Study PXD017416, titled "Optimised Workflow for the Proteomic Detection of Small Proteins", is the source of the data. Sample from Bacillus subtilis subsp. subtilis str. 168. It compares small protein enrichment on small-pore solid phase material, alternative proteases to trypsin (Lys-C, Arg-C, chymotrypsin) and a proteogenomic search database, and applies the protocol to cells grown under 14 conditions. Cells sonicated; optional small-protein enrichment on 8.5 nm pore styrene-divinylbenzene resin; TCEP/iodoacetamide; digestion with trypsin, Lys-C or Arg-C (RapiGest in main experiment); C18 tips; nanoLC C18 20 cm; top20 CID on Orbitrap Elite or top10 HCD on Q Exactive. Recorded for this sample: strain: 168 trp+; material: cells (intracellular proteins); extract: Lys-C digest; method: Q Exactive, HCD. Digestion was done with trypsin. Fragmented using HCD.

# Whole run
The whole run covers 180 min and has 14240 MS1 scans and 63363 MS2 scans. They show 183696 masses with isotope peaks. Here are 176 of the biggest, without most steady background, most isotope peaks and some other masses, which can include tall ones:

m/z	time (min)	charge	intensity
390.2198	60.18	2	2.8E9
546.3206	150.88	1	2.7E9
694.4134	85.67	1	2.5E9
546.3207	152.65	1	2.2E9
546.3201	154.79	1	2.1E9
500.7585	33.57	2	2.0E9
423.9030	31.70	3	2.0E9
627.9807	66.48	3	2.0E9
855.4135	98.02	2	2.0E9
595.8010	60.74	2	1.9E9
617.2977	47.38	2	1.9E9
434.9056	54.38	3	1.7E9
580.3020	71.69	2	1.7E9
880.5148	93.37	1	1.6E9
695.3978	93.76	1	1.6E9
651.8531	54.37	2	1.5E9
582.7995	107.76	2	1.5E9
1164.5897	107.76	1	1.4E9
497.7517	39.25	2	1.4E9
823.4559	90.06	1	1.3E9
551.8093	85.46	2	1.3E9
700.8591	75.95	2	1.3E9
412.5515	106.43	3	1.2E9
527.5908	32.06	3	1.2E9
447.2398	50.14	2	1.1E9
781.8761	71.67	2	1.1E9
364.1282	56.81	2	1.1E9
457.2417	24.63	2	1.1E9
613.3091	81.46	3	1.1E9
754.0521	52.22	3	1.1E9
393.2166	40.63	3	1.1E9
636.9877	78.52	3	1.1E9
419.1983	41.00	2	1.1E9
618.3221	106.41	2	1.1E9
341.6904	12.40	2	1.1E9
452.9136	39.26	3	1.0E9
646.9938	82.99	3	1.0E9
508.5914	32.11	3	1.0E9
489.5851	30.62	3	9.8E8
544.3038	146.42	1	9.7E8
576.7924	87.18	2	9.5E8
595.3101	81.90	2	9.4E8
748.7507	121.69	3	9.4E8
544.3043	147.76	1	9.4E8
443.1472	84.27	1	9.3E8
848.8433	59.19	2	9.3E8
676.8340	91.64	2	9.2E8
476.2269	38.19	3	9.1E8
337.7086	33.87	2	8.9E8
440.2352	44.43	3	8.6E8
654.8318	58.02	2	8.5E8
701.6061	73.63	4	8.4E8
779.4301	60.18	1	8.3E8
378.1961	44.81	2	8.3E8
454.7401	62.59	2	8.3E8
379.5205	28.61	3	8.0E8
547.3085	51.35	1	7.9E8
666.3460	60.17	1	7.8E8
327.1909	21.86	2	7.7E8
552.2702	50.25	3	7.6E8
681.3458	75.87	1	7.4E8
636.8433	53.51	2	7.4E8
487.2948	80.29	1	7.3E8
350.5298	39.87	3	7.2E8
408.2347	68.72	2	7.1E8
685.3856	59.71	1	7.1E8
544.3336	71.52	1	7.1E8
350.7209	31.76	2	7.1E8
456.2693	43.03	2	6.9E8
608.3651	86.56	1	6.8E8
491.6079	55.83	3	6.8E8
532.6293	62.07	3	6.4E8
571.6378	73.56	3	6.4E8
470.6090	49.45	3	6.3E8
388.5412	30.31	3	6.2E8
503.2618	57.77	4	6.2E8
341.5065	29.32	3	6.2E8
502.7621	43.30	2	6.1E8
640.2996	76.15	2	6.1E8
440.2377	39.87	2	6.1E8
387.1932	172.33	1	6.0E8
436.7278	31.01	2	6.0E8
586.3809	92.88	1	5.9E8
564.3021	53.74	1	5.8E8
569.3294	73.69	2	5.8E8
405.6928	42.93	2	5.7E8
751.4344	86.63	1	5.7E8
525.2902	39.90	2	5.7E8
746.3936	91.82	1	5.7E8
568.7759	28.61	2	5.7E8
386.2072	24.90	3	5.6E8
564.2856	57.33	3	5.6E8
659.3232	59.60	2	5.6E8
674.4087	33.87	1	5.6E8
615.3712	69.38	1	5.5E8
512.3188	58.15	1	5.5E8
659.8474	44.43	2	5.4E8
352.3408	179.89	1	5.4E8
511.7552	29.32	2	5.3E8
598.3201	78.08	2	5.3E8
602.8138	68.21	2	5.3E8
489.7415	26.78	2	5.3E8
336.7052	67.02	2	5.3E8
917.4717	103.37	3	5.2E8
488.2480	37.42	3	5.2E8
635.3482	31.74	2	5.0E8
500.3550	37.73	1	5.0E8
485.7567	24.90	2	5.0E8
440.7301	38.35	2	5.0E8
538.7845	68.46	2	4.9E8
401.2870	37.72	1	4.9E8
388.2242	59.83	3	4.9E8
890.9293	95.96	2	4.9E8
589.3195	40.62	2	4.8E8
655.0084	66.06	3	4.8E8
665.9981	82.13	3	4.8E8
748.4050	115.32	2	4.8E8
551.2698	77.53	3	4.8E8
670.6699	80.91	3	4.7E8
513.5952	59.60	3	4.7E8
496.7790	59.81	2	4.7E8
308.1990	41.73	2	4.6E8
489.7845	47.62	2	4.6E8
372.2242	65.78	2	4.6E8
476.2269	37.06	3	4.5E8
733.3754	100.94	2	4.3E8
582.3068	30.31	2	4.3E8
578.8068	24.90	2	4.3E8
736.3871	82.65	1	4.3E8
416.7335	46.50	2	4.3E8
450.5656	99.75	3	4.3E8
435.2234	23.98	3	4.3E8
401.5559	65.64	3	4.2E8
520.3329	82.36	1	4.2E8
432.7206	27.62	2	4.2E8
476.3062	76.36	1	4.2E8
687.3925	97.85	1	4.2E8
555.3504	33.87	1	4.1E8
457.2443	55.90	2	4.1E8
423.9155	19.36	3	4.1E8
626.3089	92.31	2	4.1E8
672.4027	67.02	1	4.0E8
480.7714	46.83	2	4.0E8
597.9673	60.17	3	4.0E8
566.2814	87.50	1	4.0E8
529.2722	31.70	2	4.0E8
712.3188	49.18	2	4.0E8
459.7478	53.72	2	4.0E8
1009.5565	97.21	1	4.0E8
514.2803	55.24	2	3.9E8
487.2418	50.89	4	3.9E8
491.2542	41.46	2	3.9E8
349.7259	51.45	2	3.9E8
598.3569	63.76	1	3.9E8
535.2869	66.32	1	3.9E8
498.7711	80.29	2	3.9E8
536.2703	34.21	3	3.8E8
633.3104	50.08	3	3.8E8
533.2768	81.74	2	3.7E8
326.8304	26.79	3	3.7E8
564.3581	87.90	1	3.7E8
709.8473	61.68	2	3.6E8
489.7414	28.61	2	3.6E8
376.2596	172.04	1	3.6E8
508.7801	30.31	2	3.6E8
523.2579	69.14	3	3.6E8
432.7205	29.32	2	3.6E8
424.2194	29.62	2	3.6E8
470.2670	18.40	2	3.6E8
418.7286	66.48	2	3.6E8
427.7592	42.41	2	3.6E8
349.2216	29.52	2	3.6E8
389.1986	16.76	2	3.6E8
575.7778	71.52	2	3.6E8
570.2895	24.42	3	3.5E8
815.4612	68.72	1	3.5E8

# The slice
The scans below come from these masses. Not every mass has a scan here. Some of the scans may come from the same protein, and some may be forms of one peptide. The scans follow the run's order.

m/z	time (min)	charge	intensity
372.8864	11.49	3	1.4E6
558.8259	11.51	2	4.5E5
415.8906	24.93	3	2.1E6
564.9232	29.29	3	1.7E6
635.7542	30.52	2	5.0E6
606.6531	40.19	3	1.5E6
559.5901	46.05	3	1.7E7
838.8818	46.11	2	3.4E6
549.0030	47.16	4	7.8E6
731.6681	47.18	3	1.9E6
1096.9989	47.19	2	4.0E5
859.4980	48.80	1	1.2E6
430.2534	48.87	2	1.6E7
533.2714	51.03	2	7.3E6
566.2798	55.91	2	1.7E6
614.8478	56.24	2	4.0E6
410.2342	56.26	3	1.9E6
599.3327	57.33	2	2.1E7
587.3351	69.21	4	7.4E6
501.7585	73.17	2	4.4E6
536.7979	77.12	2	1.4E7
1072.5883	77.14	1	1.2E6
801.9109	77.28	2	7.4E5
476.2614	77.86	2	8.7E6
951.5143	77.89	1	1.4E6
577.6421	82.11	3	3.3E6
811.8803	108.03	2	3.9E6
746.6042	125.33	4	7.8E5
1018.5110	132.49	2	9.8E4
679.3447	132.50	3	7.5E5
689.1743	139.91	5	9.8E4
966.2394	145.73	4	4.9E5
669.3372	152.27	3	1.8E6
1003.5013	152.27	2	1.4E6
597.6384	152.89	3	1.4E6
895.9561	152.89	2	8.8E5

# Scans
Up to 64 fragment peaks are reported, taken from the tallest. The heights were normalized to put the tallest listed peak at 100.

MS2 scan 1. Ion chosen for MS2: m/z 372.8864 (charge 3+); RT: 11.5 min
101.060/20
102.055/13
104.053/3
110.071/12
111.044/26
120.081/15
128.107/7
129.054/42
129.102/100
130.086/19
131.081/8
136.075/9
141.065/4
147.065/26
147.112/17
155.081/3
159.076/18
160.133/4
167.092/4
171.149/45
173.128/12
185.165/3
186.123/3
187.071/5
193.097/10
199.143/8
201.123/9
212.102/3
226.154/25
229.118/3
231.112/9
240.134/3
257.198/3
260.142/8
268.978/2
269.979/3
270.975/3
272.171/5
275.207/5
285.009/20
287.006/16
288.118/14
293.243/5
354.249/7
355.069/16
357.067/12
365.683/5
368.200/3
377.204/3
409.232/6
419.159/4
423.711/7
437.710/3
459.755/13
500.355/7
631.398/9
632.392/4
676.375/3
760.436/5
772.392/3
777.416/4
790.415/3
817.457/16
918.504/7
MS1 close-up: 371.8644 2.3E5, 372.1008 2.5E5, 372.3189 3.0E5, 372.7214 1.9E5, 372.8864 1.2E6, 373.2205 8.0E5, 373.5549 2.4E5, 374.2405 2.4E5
Fragment assignments: immonium E = 102.055, immonium M = 104.053, y(1)-H2O = 129.102, y(1)-NH3 = 130.086, y(1) = 147.112, a(2) = 171.149, b(2) = 199.143, y(2)-H2O = 257.198, y(2) = 275.207, int(TGE) = 288.118, y(3)-H2O = 354.249, y(7)++ = 409.232, int(TGEM) = 419.159, y(8)++ = 459.755, y(4) = 500.355, y(5) = 631.398, y(6) = 760.436, y(7) = 817.457, y(8) = 918.504
Proposed peptide: VVTGEMKPKK
Certainty: firm, 99%
Source protein: Uncharacterized protein YlxR (ylxR, P32728)

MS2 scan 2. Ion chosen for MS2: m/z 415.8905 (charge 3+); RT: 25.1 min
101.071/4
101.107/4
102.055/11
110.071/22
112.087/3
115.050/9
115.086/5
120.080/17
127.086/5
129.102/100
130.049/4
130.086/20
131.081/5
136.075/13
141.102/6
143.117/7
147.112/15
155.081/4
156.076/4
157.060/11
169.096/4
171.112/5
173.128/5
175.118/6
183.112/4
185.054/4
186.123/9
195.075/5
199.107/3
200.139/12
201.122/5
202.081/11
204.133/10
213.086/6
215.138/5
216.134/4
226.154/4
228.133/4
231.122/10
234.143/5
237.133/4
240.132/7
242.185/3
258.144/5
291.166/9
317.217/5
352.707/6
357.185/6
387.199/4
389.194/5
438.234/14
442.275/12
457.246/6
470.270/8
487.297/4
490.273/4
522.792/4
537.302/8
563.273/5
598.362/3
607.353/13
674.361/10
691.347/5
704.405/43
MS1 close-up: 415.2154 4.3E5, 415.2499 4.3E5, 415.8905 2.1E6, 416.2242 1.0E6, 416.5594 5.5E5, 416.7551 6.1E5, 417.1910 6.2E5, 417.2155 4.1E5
Fragment assignments: immonium K = 101.107, immonium E = 102.055, immonium H = 110.071, immonium F = 120.080, y(1)-H2O = 129.102, y(1)-NH3 = 130.086, y(1) = 147.112, b(2)-NH3 = 185.054, b(2) = 202.081, y(2)-H2O = 216.134, y(2) = 234.143, y(3) = 291.166, y(4) = 438.234, y(8)-H2O++ = 457.246, y(9)++ = 522.792, y(5) = 537.302, y(6) = 674.361, b(6)-H2O = 691.347
Proposed peptide: SNLEKHVFGSK
Certainty: firm, 99%
Source protein: Cell cycle protein GpsB (gpsB, P0CI74)

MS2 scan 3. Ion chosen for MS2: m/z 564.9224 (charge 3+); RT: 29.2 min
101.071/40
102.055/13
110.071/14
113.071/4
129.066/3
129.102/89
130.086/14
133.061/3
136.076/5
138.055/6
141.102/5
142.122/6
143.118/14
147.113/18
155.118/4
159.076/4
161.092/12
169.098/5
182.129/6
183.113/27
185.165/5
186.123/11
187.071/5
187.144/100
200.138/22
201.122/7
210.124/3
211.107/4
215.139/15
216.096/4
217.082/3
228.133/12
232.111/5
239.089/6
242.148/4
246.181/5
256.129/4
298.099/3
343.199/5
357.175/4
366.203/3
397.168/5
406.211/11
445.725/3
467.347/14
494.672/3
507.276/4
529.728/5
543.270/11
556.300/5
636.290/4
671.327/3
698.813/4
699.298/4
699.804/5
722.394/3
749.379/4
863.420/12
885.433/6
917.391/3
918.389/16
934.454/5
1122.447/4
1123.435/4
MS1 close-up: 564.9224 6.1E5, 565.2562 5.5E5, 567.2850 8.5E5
Fragment assignments: immonium Q = 101.071, immonium E = 102.055, immonium H = 110.071, y(1)-H2O = 129.102, y(1)-NH3 = 130.086, y(1) = 147.113, a(2) = 187.144, b(2) = 215.139, y(2) = 246.181, b(3) = 343.199, int(QVE) = 357.175, y(3) = 406.211, y(4) = 543.270, y(5) = 671.327, y(7) = 918.389, y(9) = 1122.447
Proposed peptide: TLQVEGM[Oxidation]SC[Carbamidomethyl]QHC[Carbamidomethyl]VK
Certainty: firm, 99%
Source protein: Copper chaperone CopZ (copZ, O32221)

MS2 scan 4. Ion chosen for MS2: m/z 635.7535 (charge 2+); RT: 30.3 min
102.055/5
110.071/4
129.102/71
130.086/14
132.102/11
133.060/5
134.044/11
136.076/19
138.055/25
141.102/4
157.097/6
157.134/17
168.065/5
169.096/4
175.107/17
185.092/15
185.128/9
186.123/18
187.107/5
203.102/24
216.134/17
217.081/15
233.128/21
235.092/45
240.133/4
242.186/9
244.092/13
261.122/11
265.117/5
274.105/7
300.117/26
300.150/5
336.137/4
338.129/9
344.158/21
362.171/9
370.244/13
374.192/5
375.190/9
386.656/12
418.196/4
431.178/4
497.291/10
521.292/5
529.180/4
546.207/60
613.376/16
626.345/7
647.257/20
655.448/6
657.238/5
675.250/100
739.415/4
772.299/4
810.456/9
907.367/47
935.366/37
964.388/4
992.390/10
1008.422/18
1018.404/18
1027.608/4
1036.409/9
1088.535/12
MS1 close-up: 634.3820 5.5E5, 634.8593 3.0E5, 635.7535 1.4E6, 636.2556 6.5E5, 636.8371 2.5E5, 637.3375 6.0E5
Fragment assignments: immonium E = 102.055, y(1) = 134.044, immonium Y = 136.076, y(2)-H2O = 217.081, y(2) = 235.092, y(3) = 336.137, b(5)++ = 338.129, int(PYT-H2O) = 344.158, int(PYT) = 362.171, b(6)++ = 386.656, b(3) = 431.178, b(4)-NH3 = 529.180, b(4) = 546.207, a(5) = 647.257, b(5)-H2O = 657.238, b(5) = 675.250, b(6) = 772.299, a(7) = 907.367, b(7) = 935.366, a(8) = 1008.422, b(8)-H2O = 1018.404, b(8) = 1036.409
Proposed peptide: C[Carbamidomethyl]RNDEPYTTD
Certainty: firm, 99%
Source protein: Uncharacterized protein YpbS (ypbS, P54160)

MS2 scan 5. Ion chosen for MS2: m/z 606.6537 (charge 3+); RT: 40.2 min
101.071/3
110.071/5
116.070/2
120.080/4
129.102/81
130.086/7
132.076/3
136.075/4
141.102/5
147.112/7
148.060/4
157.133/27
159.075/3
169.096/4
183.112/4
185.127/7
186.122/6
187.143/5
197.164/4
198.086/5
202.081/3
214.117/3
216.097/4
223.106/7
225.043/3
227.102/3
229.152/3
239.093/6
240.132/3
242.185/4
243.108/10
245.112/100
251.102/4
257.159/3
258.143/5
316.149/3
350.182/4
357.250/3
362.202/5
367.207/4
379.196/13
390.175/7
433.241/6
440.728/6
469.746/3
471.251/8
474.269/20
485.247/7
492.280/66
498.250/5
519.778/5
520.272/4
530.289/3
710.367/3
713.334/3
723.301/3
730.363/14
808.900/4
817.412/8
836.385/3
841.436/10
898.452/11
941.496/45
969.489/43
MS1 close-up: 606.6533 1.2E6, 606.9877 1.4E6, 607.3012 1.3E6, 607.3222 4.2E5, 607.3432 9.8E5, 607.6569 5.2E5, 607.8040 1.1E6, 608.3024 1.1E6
Fragment assignments: immonium Q = 101.071, y(1)-H2O = 129.102, y(1)-NH3 = 130.086, y(1) = 147.112, a(2) = 157.133, b(2) = 185.127, y(2)-H2O = 257.159, y(2)-NH3 = 258.143, y(3) = 362.202, y(4) = 433.241, b(9)++ = 492.280, y(5) = 520.272, y(15)-NH3++ = 808.900, y(15)++ = 817.412
Proposed peptide: ALNTLNRLSSNNSASQK
Certainty: good, 85%
Source protein: Flagellin (hag, P02968)

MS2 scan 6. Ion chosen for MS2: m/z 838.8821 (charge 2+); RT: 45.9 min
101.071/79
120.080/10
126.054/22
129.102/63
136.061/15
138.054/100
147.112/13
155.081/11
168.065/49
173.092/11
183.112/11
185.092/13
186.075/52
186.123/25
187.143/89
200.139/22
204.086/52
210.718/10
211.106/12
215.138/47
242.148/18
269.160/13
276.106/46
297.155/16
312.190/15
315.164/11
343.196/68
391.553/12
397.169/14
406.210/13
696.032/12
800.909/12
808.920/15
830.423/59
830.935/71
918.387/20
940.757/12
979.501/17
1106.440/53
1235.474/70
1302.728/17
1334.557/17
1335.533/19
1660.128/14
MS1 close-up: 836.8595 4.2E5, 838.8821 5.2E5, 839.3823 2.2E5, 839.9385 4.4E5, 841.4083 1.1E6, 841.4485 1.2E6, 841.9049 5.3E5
Relative to scan 3, this peptide measures about 16.00 Da lighter. Recurring here: scan 3's b(2), b(3), y(1), y(3) and y(7). Shifted by that mass: scan 3's y(9) to 1106.440.
Fragment assignments: immonium Q = 101.071, y(1)-H2O = 129.102, y(1) = 147.112, a(2) = 187.143, b(2) = 215.138, b(3) = 343.196, y(3) = 406.210, y(7) = 918.387, y(9) = 1106.440, y(11) = 1334.557
Proposed peptide: TLQVEGMSC[Carbamidomethyl]QHC[Carbamidomethyl]VK
Certainty: firm, 99%
Source protein: Copper chaperone CopZ (copZ, O32221)

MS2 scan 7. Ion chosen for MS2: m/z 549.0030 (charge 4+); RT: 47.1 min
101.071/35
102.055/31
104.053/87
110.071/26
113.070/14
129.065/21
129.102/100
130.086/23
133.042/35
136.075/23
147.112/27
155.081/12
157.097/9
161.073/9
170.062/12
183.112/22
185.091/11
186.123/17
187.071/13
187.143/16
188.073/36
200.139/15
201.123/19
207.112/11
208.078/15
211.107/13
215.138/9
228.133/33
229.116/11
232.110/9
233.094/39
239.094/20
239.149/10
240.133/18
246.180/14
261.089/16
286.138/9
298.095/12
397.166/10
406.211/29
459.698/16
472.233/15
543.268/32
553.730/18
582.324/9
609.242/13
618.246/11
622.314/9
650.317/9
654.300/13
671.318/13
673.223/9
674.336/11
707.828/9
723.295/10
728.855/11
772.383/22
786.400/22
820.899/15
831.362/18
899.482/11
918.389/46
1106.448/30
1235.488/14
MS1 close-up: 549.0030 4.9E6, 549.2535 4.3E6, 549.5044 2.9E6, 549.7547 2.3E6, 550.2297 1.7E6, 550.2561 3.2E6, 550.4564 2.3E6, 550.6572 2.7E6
Against scan 6, this peptide measures about 516.23 Da heavier. Shared peaks include scan 6's y(1), y(3), y(7) and y(9).
Fragment assignments: immonium Q = 101.071, immonium E = 102.055, immonium M = 104.053, immonium H = 110.071, y(1)-H2O = 129.102, y(1)-NH3 = 130.086, immonium C(cam) = 133.042, y(1) = 147.112, a(2) = 233.094, y(2) = 246.180, b(2) = 261.089, int(VEG) = 286.138, int(HC[Carbamidomethyl]V) = 397.166, y(3) = 406.211, y(7)++ = 459.698, y(4) = 543.268, y(9)++ = 553.730, y(10)-H2O++ = 609.242, y(10)++ = 618.246, y(5)-NH3 = 654.300, y(5) = 671.318, y(12)-NH3++ = 723.295, y(6) = 831.362, y(7) = 918.389, y(9) = 1106.448, y(10) = 1235.488
Proposed peptide: MEQKTLQVEGMSC[Carbamidomethyl]QHC[Carbamidomethyl]VK
Certainty: firm, 99%
Source protein: Copper chaperone CopZ (copZ, O32221)

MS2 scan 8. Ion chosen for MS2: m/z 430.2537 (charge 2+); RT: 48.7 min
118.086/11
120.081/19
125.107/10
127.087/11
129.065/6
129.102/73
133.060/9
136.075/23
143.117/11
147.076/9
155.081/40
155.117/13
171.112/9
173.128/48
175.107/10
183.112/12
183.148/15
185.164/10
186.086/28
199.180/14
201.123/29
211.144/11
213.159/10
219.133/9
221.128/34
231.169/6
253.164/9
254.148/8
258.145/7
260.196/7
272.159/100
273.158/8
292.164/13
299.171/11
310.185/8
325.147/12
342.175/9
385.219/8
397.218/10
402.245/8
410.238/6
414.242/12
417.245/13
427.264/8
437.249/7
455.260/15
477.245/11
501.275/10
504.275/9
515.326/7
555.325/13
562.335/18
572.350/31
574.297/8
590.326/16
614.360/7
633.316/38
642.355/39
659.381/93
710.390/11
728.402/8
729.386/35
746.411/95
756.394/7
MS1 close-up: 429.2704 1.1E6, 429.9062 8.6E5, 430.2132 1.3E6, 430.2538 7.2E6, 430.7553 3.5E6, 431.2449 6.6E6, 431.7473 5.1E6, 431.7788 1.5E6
Fragment assignments: y(1) = 133.060, a(2) = 173.128, b(2)-H2O = 183.112, b(2) = 201.123, int(SGL) = 258.145, b(6)-NH3++ = 299.171, y(3)-NH3 = 385.219, y(3) = 402.245, int(SGLR) = 414.242, y(4) = 515.326, y(5)-NH3 = 555.325, y(5) = 572.350, b(6) = 614.360, y(6)-NH3 = 642.355, y(6) = 659.381, y(7)-H2O = 728.402, y(7)-NH3 = 729.386, y(7) = 746.411
Proposed peptide: LSSGLRIN
Certainty: firm, 99%
Source protein: Flagellin (hag, P02968)

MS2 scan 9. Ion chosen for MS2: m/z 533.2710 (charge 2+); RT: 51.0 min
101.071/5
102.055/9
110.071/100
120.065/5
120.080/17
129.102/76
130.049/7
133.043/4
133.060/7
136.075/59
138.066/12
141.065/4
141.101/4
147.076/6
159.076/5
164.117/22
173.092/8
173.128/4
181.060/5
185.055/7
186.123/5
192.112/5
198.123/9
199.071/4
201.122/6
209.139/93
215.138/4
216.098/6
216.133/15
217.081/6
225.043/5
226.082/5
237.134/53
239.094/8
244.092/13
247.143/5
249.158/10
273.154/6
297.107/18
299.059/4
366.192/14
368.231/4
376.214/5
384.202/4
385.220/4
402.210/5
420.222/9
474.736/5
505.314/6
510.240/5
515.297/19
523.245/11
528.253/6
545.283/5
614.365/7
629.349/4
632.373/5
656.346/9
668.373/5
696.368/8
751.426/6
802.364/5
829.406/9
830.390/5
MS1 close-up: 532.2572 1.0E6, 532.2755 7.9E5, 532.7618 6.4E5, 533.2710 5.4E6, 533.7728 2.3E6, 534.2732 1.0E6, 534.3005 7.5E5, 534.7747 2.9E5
Fragment assignments: immonium H = 110.071, immonium F = 120.080, immonium Y = 136.075, int(SK-H2O) = 198.123, a(2) = 209.139, int(SK) = 216.133, b(2) = 237.134, int(VF) = 247.143, int(GSK) = 273.154, y(2) = 297.107, b(3)-H2O = 366.192, b(7)-H2O++ = 376.214, b(3) = 384.202, b(7)++ = 385.220, int(FGSK) = 420.222, b(5)-H2O = 510.240, b(5) = 528.253, b(6) = 656.346, b(7)-H2O = 751.426, y(7) = 829.406
Proposed peptide: HVFGSKLYD
Certainty: good, 95%
Source protein: Cell cycle protein GpsB (gpsB, P0CI74)

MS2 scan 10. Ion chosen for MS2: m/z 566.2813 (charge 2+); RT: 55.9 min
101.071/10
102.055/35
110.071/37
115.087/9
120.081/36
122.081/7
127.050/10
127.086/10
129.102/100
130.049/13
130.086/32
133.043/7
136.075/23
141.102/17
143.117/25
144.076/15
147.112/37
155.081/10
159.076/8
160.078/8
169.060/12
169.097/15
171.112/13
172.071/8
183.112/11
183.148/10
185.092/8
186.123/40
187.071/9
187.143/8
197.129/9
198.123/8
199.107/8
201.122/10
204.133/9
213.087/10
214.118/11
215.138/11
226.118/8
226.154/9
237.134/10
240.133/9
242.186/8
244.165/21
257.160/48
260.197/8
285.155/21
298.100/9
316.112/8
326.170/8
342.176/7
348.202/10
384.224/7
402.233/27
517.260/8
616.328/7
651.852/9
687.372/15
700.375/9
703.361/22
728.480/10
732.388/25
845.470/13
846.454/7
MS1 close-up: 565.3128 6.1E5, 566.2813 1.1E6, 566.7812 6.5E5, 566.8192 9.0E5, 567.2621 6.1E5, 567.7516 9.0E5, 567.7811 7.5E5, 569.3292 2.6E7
Fragment assignments: a(1) = 102.055, y(1)-H2O = 129.102, y(1)-NH3 = 130.086, y(1) = 147.112, a(2) = 159.076, b(2)-H2O = 169.060, y(2)-H2O = 186.123, b(2) = 187.071, y(2) = 204.133, b(3)-H2O = 298.100, b(3) = 316.112, y(4)-H2O = 384.224, y(4) = 402.233, y(5) = 517.260, y(6) = 616.328, y(7) = 703.361
Proposed peptide: EGEISVDPTGK
Certainty: firm, 99%
Source protein: Uncharacterized protein YlxR (ylxR, P32728)

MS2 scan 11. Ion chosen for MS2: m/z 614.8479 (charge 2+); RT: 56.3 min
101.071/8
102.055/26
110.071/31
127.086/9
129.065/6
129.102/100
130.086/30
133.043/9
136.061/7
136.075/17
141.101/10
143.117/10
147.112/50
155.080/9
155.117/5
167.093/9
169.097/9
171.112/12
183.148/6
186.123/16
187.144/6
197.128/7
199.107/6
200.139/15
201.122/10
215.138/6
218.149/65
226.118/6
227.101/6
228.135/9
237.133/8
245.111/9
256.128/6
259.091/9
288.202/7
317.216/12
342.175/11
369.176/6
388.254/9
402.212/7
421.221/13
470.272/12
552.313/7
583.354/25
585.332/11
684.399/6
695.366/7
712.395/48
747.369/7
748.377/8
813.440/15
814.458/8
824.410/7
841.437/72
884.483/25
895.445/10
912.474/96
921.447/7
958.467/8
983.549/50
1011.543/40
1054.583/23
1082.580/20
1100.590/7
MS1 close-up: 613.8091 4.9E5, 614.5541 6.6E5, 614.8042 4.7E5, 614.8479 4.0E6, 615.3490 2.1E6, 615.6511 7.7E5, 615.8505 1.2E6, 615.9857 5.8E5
Fragment assignments: immonium E = 102.055, y(1)-H2O = 129.102, y(1)-NH3 = 130.086, int(AV-CO) = 143.117, y(1) = 147.112, int(AV) = 171.112, y(2)-H2O = 200.139, y(2)-NH3 = 201.122, y(2) = 218.149, int(EE) = 259.091, y(3) = 317.216, y(4) = 388.254, b(7)++ = 421.221, b(4) = 470.272, b(5) = 583.354, a(6) = 684.399, b(6)-NH3 = 695.366, b(6) = 712.395, a(7) = 813.440, b(7)-NH3 = 824.410, b(7) = 841.437, a(8) = 884.483, b(8)-NH3 = 895.445, b(8) = 912.474, a(9) = 983.549, b(9) = 1011.543, a(10) = 1054.583, b(10) = 1082.580
Proposed peptide: RELAIEEAVAK
Certainty: firm, 99%
Source protein: Uncharacterized protein YpbS (ypbS, P54160)

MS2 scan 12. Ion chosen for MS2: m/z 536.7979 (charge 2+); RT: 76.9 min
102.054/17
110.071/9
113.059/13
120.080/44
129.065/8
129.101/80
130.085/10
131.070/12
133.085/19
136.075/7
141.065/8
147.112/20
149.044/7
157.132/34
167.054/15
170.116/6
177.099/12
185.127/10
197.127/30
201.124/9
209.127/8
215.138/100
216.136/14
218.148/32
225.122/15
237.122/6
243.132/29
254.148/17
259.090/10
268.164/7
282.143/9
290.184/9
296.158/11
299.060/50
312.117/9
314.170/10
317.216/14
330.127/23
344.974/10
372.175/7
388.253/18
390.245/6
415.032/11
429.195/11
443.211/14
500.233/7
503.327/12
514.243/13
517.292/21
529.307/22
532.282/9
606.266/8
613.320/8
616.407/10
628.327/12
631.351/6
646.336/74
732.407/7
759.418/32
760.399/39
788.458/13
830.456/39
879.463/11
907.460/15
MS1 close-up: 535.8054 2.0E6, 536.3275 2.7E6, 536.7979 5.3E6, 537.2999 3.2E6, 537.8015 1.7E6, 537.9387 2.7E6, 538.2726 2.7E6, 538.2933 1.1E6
Against scan 11, the neutral mass is about 156.10 Da lighter. Shared peaks include scan 11's y(1), y(2), y(3) and y(4). Shifted by that mass: that scan's b(4) to 314.170 (b(3) here).
Fragment assignments: a(1) = 102.054, y(1)-H2O = 129.101, y(1)-NH3 = 130.085, y(1) = 147.112, y(2)-NH3 = 201.124, a(2) = 215.138, y(2) = 218.148, b(2)-H2O = 225.122, b(2) = 243.132, b(3)-H2O = 296.158, int(EEA-H2O) = 312.117, b(3) = 314.170, y(3) = 317.216, int(EEA) = 330.127, int(IEE) = 372.175, y(4) = 388.253, int(EEAV) = 429.195, int(AIEE) = 443.211, y(5) = 517.292, y(6)-H2O = 628.327, y(6) = 646.336, y(7) = 759.418, y(8) = 830.456
Proposed peptide: ELAIEEAVAK
Certainty: firm, 99%
Source protein: Uncharacterized protein YpbS (ypbS, P54160)

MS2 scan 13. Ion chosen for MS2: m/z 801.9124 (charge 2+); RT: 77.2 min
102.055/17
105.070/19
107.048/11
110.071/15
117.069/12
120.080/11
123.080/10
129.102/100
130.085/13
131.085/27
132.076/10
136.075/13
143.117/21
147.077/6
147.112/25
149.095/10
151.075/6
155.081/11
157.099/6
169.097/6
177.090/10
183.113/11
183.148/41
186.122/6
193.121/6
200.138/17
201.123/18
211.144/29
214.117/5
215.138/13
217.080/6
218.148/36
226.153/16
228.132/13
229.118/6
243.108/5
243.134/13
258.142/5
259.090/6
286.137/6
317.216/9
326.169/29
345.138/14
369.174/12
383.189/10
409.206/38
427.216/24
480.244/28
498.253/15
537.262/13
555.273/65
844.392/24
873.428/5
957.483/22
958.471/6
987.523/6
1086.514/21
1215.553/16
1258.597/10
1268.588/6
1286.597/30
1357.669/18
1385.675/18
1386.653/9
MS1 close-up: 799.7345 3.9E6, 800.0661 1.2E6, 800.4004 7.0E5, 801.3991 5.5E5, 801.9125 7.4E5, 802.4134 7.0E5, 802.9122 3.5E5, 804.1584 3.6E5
Against scan 11, the neutral mass is about 374.13 Da heavier. Recurring here: that scan's y(1), y(2) and y(3). Moved by the same mass: that scan's b(4) to 844.392 (b(7) here), b(5) to 957.483 (b(8) here), b(6) to 1086.514 (b(9) here), b(7) to 1215.553 (b(10) here), b(8) to 1286.597 (b(11) here).
Fragment assignments: a(1) = 102.055, y(1)-H2O = 129.102, y(1)-NH3 = 130.085, y(1) = 147.112, y(2)-H2O = 200.138, y(2)-NH3 = 201.123, y(2) = 218.148, y(3) = 317.216, b(7) = 844.392, b(8) = 957.483, b(9) = 1086.514, b(10) = 1215.553, a(11) = 1258.597, b(11)-H2O = 1268.588, b(11) = 1286.597, a(12) = 1357.669, b(12) = 1385.675
Proposed peptide: ENMRELAIEEAVAK
Certainty: firm, 99%
Source protein: Uncharacterized protein YpbS (ypbS, P54160)

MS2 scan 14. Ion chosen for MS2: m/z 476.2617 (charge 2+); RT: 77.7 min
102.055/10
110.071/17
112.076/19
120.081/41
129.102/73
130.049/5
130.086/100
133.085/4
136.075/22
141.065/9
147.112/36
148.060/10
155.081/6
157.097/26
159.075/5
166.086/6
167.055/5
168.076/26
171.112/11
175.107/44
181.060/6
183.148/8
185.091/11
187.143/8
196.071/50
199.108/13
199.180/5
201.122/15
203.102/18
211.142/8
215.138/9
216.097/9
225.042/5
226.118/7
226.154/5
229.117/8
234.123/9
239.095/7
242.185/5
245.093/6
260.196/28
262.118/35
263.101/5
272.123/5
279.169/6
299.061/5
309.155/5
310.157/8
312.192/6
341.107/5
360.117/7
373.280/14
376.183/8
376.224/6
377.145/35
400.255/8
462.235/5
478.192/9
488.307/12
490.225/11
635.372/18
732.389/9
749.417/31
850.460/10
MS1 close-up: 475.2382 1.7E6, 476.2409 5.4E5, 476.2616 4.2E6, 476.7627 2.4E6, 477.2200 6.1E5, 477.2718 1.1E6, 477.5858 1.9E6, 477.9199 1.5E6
Fragment assignments: immonium F = 120.081, y(1)-H2O = 129.102, y(1)-NH3 = 130.086, y(1) = 147.112, a(2) = 175.107, b(2)-H2O = 185.091, b(2) = 203.102, y(2)-H2O = 242.185, y(2) = 260.196, y(3) = 373.280, int(FDI) = 376.183, int(NFD) = 377.145, int(TNFD) = 478.192, y(4) = 488.307, int(NFDI) = 490.225, y(5) = 635.372, y(6)-NH3 = 732.389, y(6) = 749.417, y(7) = 850.460
Proposed peptide: TTNFDILK
Certainty: firm, 99%
Source protein: Cell cycle protein GpsB (gpsB, P0CI74)

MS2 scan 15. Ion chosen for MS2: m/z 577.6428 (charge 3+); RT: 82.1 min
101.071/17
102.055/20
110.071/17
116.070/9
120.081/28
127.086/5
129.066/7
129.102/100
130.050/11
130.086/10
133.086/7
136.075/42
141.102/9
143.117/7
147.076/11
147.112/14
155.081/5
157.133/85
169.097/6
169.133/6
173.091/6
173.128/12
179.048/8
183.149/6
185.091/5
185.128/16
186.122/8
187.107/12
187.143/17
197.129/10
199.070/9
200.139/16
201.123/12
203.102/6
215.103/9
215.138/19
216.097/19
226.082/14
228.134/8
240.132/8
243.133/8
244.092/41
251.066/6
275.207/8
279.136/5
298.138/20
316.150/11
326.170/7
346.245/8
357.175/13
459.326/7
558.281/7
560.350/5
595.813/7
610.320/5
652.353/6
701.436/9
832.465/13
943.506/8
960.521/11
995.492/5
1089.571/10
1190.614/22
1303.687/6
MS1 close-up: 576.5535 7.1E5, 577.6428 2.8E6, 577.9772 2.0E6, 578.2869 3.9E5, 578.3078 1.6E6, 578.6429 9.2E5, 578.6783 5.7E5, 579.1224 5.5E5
Fragment assignments: immonium Q = 101.071, immonium E = 102.055, y(1)-H2O = 129.102, y(1)-NH3 = 130.086, y(1) = 147.112, a(2) = 157.133, b(2) = 185.128, y(2) = 275.207, y(3) = 346.245, int(INE) = 357.175, y(4) = 459.326, y(10)++ = 595.813, y(11)++ = 652.353, y(6) = 701.436, y(7) = 832.465, y(8)-NH3 = 943.506, y(8) = 960.521, y(9) = 1089.571, y(10) = 1190.614, y(11) = 1303.687
Proposed peptide: AINEITEQMNQLAKK
Certainty: firm, 99%
Source protein: Uncharacterized protein YpbS (ypbS, P54160)

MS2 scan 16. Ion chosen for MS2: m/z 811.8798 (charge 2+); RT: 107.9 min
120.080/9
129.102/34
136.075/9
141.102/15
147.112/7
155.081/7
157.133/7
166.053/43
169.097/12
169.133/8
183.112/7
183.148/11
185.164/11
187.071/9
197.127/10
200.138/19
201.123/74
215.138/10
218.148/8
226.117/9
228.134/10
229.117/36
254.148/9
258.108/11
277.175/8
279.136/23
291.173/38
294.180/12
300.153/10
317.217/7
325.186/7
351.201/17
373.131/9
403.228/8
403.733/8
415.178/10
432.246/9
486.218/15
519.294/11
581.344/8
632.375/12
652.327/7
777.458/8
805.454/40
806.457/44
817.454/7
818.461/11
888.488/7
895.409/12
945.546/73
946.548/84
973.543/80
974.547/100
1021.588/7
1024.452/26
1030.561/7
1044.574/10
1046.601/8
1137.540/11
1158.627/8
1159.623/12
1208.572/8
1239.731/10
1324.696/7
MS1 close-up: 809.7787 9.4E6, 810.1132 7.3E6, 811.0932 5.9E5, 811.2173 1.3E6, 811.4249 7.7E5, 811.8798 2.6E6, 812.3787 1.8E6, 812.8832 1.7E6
Fragment assignments: y(1)-H2O = 129.102, immonium Y = 136.075, y(1) = 147.112, y(2)-H2O = 200.138, a(2) = 201.123, y(2) = 218.148, b(2) = 229.117, int(ADA) = 258.108, b(3) = 300.153, y(3) = 317.217, int(EDQ) = 373.131, b(4) = 415.178, y(4) = 432.246, b(5) = 486.218, y(6) = 652.327, y(8) = 895.409, y(9) = 1024.452, y(10) = 1137.540, y(11) = 1208.572
Proposed peptide: DIADAIEDQGYDVAK
Certainty: firm, 99%
Source protein: Copper chaperone CopZ (copZ, O32221)

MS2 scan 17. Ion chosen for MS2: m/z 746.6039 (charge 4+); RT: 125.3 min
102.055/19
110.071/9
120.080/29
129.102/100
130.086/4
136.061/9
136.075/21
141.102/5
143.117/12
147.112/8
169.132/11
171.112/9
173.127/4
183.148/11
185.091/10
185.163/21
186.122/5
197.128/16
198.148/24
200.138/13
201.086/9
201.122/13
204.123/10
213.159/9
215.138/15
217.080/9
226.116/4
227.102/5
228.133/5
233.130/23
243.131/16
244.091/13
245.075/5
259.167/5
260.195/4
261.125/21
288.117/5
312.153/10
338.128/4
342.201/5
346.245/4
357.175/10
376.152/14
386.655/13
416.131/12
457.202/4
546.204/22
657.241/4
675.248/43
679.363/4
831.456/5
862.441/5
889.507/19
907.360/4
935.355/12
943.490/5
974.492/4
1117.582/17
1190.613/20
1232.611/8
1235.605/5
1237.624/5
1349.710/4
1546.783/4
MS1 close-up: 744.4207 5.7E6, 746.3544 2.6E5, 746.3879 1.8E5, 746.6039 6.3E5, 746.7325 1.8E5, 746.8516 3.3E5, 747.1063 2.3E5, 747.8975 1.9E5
Fragment assignments: immonium E = 102.055, y(1)-H2O = 129.102, y(1)-NH3 = 130.086, immonium Y = 136.075, y(1) = 147.112, int(TDA) = 288.117, b(5)++ = 338.128, y(3) = 346.245, int(INE) = 357.175, b(6)++ = 386.655, b(4) = 546.204, b(5)-H2O = 657.241, b(5) = 675.248, b(7) = 935.355, y(8)-NH3 = 943.490, y(10) = 1190.613, y(13) = 1546.783
Proposed peptide: C[Carbamidomethyl]RNDEPYTTDAINEITEQMNQLAKK at M+1
Certainty: good, 90%
Source protein: Uncharacterized protein YpbS (ypbS, P54160)

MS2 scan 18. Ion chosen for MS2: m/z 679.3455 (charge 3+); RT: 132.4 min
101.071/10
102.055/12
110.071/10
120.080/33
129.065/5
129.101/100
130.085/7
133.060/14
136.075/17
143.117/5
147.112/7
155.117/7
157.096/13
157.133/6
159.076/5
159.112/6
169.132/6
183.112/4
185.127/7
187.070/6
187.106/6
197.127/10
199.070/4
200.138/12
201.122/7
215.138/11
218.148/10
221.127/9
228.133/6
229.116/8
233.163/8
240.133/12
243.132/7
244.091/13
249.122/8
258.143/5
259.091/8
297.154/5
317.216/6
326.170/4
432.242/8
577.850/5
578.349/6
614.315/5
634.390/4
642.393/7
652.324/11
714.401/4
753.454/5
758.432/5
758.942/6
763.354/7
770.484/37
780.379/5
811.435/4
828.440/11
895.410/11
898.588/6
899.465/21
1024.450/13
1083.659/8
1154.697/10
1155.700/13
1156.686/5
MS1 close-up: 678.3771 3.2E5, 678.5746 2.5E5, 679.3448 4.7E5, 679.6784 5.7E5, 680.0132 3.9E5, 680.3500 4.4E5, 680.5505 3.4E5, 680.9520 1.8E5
Against scan 16, this peptide measures about 413.27 Da heavier. Shared peaks include scan 16's y(1), y(2), y(3), y(4), y(6), y(8) and y(9). Shifted by that mass: that scan's b(4) to 828.440 (b(8) here).
Fragment assignments: immonium Q = 101.071, immonium E = 102.055, y(1)-H2O = 129.101, y(1)-NH3 = 130.085, immonium Y = 136.075, y(1) = 147.112, y(3)++ = 159.112, b(2) = 187.106, y(2)-H2O = 200.138, y(2)-NH3 = 201.122, y(2) = 218.148, y(3) = 317.216, y(4) = 432.242, y(6) = 652.324, y(7)-NH3 = 763.354, y(7) = 780.379, b(8) = 828.440, y(8) = 895.410, y(9) = 1024.450
Proposed peptide: VSVKDIADAIEDQGYDVAK
Certainty: firm, 99%
Source protein: Copper chaperone CopZ (copZ, O32221)

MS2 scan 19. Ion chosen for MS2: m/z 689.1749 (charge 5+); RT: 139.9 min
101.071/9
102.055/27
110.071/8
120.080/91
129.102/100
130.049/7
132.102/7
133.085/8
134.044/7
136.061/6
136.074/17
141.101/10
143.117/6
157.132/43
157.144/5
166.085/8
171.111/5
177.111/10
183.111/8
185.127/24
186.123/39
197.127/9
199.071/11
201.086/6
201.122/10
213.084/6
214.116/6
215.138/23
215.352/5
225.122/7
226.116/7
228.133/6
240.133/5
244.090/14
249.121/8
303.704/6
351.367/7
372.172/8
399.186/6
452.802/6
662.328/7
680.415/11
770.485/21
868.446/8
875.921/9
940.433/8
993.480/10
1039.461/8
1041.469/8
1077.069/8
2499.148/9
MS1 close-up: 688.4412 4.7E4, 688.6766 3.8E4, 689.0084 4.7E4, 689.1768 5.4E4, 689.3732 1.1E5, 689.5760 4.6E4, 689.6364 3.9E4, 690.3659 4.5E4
Fragment assignments: nothing assigned
Proposed peptide: none found

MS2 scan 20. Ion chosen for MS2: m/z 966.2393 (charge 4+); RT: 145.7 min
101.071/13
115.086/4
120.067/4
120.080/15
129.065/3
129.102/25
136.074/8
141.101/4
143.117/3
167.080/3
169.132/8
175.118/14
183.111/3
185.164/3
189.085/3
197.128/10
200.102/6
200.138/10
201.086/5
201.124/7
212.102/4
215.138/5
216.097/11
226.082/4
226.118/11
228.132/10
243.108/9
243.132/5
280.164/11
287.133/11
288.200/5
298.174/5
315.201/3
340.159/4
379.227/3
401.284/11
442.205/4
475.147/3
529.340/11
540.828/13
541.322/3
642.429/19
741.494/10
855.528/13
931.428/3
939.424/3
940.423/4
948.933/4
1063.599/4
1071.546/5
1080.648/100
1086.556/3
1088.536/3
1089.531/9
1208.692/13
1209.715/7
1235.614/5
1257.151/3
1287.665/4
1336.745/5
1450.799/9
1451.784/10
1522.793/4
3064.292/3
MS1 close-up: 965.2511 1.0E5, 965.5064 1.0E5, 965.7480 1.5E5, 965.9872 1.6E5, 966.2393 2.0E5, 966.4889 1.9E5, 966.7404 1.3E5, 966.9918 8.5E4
Fragment assignments: immonium Q = 101.071, immonium F = 120.080, y(1) = 175.118, int(QA) = 200.102, int(NI-CO) = 200.138, int(SQ) = 216.097, int(QP) = 226.118, int(NI) = 228.132, int(NQ) = 243.108, int(SQA) = 287.133, y(2) = 288.200, int(PQN) = 340.159, y(3) = 401.284, y(4) = 529.340, y(9)++ = 540.828, y(5) = 642.429, y(6) = 741.494, y(7) = 855.528, y(9)-NH3 = 1063.599, y(9) = 1080.648, y(10) = 1208.692, y(11) = 1336.745, y(12) = 1450.799
Proposed peptide: EM[Oxidation]SDFTKNNILSQASQAM[Oxidation]LAQANQQPQNVLQLLR
Certainty: good, 90%
Source protein: a variant or close relative of Flagellin (hag, P02968)

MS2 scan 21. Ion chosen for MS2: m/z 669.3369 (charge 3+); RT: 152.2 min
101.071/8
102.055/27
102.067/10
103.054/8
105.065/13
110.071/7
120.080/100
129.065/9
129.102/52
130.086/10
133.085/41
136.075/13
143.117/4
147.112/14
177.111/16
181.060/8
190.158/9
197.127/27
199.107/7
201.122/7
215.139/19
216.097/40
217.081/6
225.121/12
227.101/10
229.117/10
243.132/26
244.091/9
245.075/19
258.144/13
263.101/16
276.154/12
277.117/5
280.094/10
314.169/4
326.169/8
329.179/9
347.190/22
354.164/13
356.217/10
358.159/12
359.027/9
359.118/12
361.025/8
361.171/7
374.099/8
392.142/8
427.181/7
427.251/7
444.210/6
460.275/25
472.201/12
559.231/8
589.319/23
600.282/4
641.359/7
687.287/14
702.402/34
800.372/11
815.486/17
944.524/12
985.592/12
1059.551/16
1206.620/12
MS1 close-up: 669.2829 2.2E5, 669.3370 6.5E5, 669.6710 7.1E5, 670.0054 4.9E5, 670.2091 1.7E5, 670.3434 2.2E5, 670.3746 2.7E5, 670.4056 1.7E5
Fragment assignments: immonium Q = 101.071, immonium E = 102.055, immonium F = 120.080, y(1)-H2O = 129.102, y(1)-NH3 = 130.086, y(1) = 147.112, int(ID-CO) = 201.122, int(EL-CO) = 215.139, b(2) = 216.097, int(DE-CO) = 217.081, int(EL-H2O) = 225.121, int(ID) = 229.117, int(EL) = 243.132, int(DQ) = 244.091, int(DE) = 245.075, y(2)-H2O = 258.144, int(FD) = 263.101, y(2) = 276.154, int(ELA) = 314.169, b(3) = 329.179, y(3) = 347.190, int(ELL) = 356.217, int(DEL) = 358.159, int(DDQ) = 359.118, int(FDE) = 392.142, b(4)-NH3 = 427.181, int(LELA) = 427.251, b(4) = 444.210, y(4) = 460.275, int(QIDD) = 472.201, b(5) = 559.231, y(5) = 589.319, b(6) = 687.287, y(6) = 702.402, b(7) = 800.372, y(7) = 815.486, y(8) = 944.524, y(9) = 1059.551, y(10) = 1206.620
Proposed peptide: SQIDDQIFDELLELAEK
Certainty: firm, 99%
Source protein: Uncharacterized protein YlxR (ylxR, P32728)

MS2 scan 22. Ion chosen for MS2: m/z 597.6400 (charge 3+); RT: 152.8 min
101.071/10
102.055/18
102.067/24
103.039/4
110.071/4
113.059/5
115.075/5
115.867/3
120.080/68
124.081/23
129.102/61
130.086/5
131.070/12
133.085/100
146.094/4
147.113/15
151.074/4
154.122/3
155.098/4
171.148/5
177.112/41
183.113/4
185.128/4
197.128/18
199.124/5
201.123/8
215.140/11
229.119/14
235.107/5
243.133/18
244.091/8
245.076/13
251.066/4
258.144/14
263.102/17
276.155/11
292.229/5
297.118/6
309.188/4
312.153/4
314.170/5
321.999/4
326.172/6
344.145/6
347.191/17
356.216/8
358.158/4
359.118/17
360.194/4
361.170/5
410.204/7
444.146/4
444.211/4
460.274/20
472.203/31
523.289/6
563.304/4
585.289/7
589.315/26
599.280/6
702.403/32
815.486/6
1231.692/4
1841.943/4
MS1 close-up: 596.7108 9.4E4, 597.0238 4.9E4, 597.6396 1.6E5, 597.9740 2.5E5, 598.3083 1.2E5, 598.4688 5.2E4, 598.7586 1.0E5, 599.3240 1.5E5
Compared with scan 21, the neutral mass is about 215.09 Da lighter. The peaks in common include that scan's y(1), y(2), y(3), y(4), y(5), y(6) and y(7). Shifted by that mass: scan 21's b(4) to 229.119 (b(2) here), b(5) to 344.145 (b(3) here), b(6) to 472.203 (b(4) here), b(7) to 585.289 (b(5) here).
Fragment assignments: immonium Q = 101.071, immonium E = 102.055, immonium F = 120.080, y(1)-H2O = 129.102, y(1)-NH3 = 130.086, y(1) = 147.113, a(2) = 201.123, b(2) = 229.119, y(2)-H2O = 258.144, y(2) = 276.155, int(ELA) = 314.170, b(3) = 344.145, y(3) = 347.191, int(ELL) = 356.216, int(DEL) = 358.158, int(DDQ) = 359.118, a(4) = 444.211, y(4) = 460.274, b(4) = 472.203, b(5) = 585.289, y(5) = 589.315, y(6) = 702.403, y(7) = 815.486
Proposed peptide: IDDQIFDELLELAEK
Certainty: firm, 99%
Source protein: Uncharacterized protein YlxR (ylxR, P32728)

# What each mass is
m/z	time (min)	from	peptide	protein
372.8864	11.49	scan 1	VVTGEMKPKK	ylxR
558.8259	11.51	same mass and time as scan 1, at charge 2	VVTGEMKPKK	ylxR
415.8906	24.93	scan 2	SNLEKHVFGSK	gpsB
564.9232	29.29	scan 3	TLQVEGM[Oxidation]SC[Carbamidomethyl]QHC[Carbamidomethyl]VK	copZ
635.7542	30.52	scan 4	C[Carbamidomethyl]RNDEPYTTD	ypbS
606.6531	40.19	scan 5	ALNTLNRLSSNNSASQK	hag
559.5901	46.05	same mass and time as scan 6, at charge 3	TLQVEGMSC[Carbamidomethyl]QHC[Carbamidomethyl]VK	copZ
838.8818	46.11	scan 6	TLQVEGMSC[Carbamidomethyl]QHC[Carbamidomethyl]VK	copZ
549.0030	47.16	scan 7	MEQKTLQVEGMSC[Carbamidomethyl]QHC[Carbamidomethyl]VK	copZ
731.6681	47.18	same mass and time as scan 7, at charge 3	MEQKTLQVEGMSC[Carbamidomethyl]QHC[Carbamidomethyl]VK	copZ
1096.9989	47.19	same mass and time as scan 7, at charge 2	MEQKTLQVEGMSC[Carbamidomethyl]QHC[Carbamidomethyl]VK	copZ
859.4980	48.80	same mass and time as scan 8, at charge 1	LSSGLRIN	hag
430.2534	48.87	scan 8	LSSGLRIN	hag
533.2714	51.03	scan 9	HVFGSKLYD	gpsB
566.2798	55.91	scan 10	EGEISVDPTGK	ylxR
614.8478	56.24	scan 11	RELAIEEAVAK	ypbS
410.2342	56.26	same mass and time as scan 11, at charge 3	RELAIEEAVAK	ypbS
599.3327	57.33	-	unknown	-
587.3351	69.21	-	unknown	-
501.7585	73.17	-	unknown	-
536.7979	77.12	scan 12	ELAIEEAVAK	ypbS
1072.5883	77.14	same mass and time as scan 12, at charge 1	ELAIEEAVAK	ypbS
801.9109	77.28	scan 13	ENMRELAIEEAVAK	ypbS
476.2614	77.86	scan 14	TTNFDILK	gpsB
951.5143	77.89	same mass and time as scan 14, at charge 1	TTNFDILK	gpsB
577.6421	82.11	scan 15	AINEITEQMNQLAKK	ypbS
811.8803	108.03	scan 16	DIADAIEDQGYDVAK	copZ
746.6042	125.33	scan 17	C[Carbamidomethyl]RNDEPYTTDAINEITEQMNQLAKK at M+1	ypbS
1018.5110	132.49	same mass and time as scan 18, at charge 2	VSVKDIADAIEDQGYDVAK	copZ
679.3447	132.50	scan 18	VSVKDIADAIEDQGYDVAK	copZ
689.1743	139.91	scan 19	unknown	-
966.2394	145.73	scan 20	EM[Oxidation]SDFTKNNILSQASQAM[Oxidation]LAQANQQPQNVLQLLR	a variant or close relative of hag
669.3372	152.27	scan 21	SQIDDQIFDELLELAEK	ylxR
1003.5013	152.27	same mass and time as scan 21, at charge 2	SQIDDQIFDELLELAEK	ylxR
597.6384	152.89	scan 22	IDDQIFDELLELAEK	ylxR
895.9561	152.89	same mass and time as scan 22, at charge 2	IDDQIFDELLELAEK	ylxR

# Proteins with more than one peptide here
- Scans 1, 10, 21 and 22: 4 peptides of Uncharacterized protein YlxR (ylxR, P32728). These scans cover residues 13-22, 32-42 and 72-88 of its 91 residues.
- Scans 2, 9 and 14: 3 peptides of Cell cycle protein GpsB (gpsB, P0CI74). These scans cover residues 75-82 and 85-98 of its 98 residues.
- Scans 3, 6, 7, 16 and 18: 4 peptides of Copper chaperone CopZ (copZ, O32221). These scans cover residues 1-18 and 51-69 of its 69 residues.
- Scans 4, 11, 12, 13, 15 and 17: 6 peptides of Uncharacterized protein YpbS (ypbS, P54160). These scans cover residues 26-64 of its 85 residues.
- Scans 5, 8 and 20: 3 peptides of Flagellin (hag, P02968) or of its close relatives.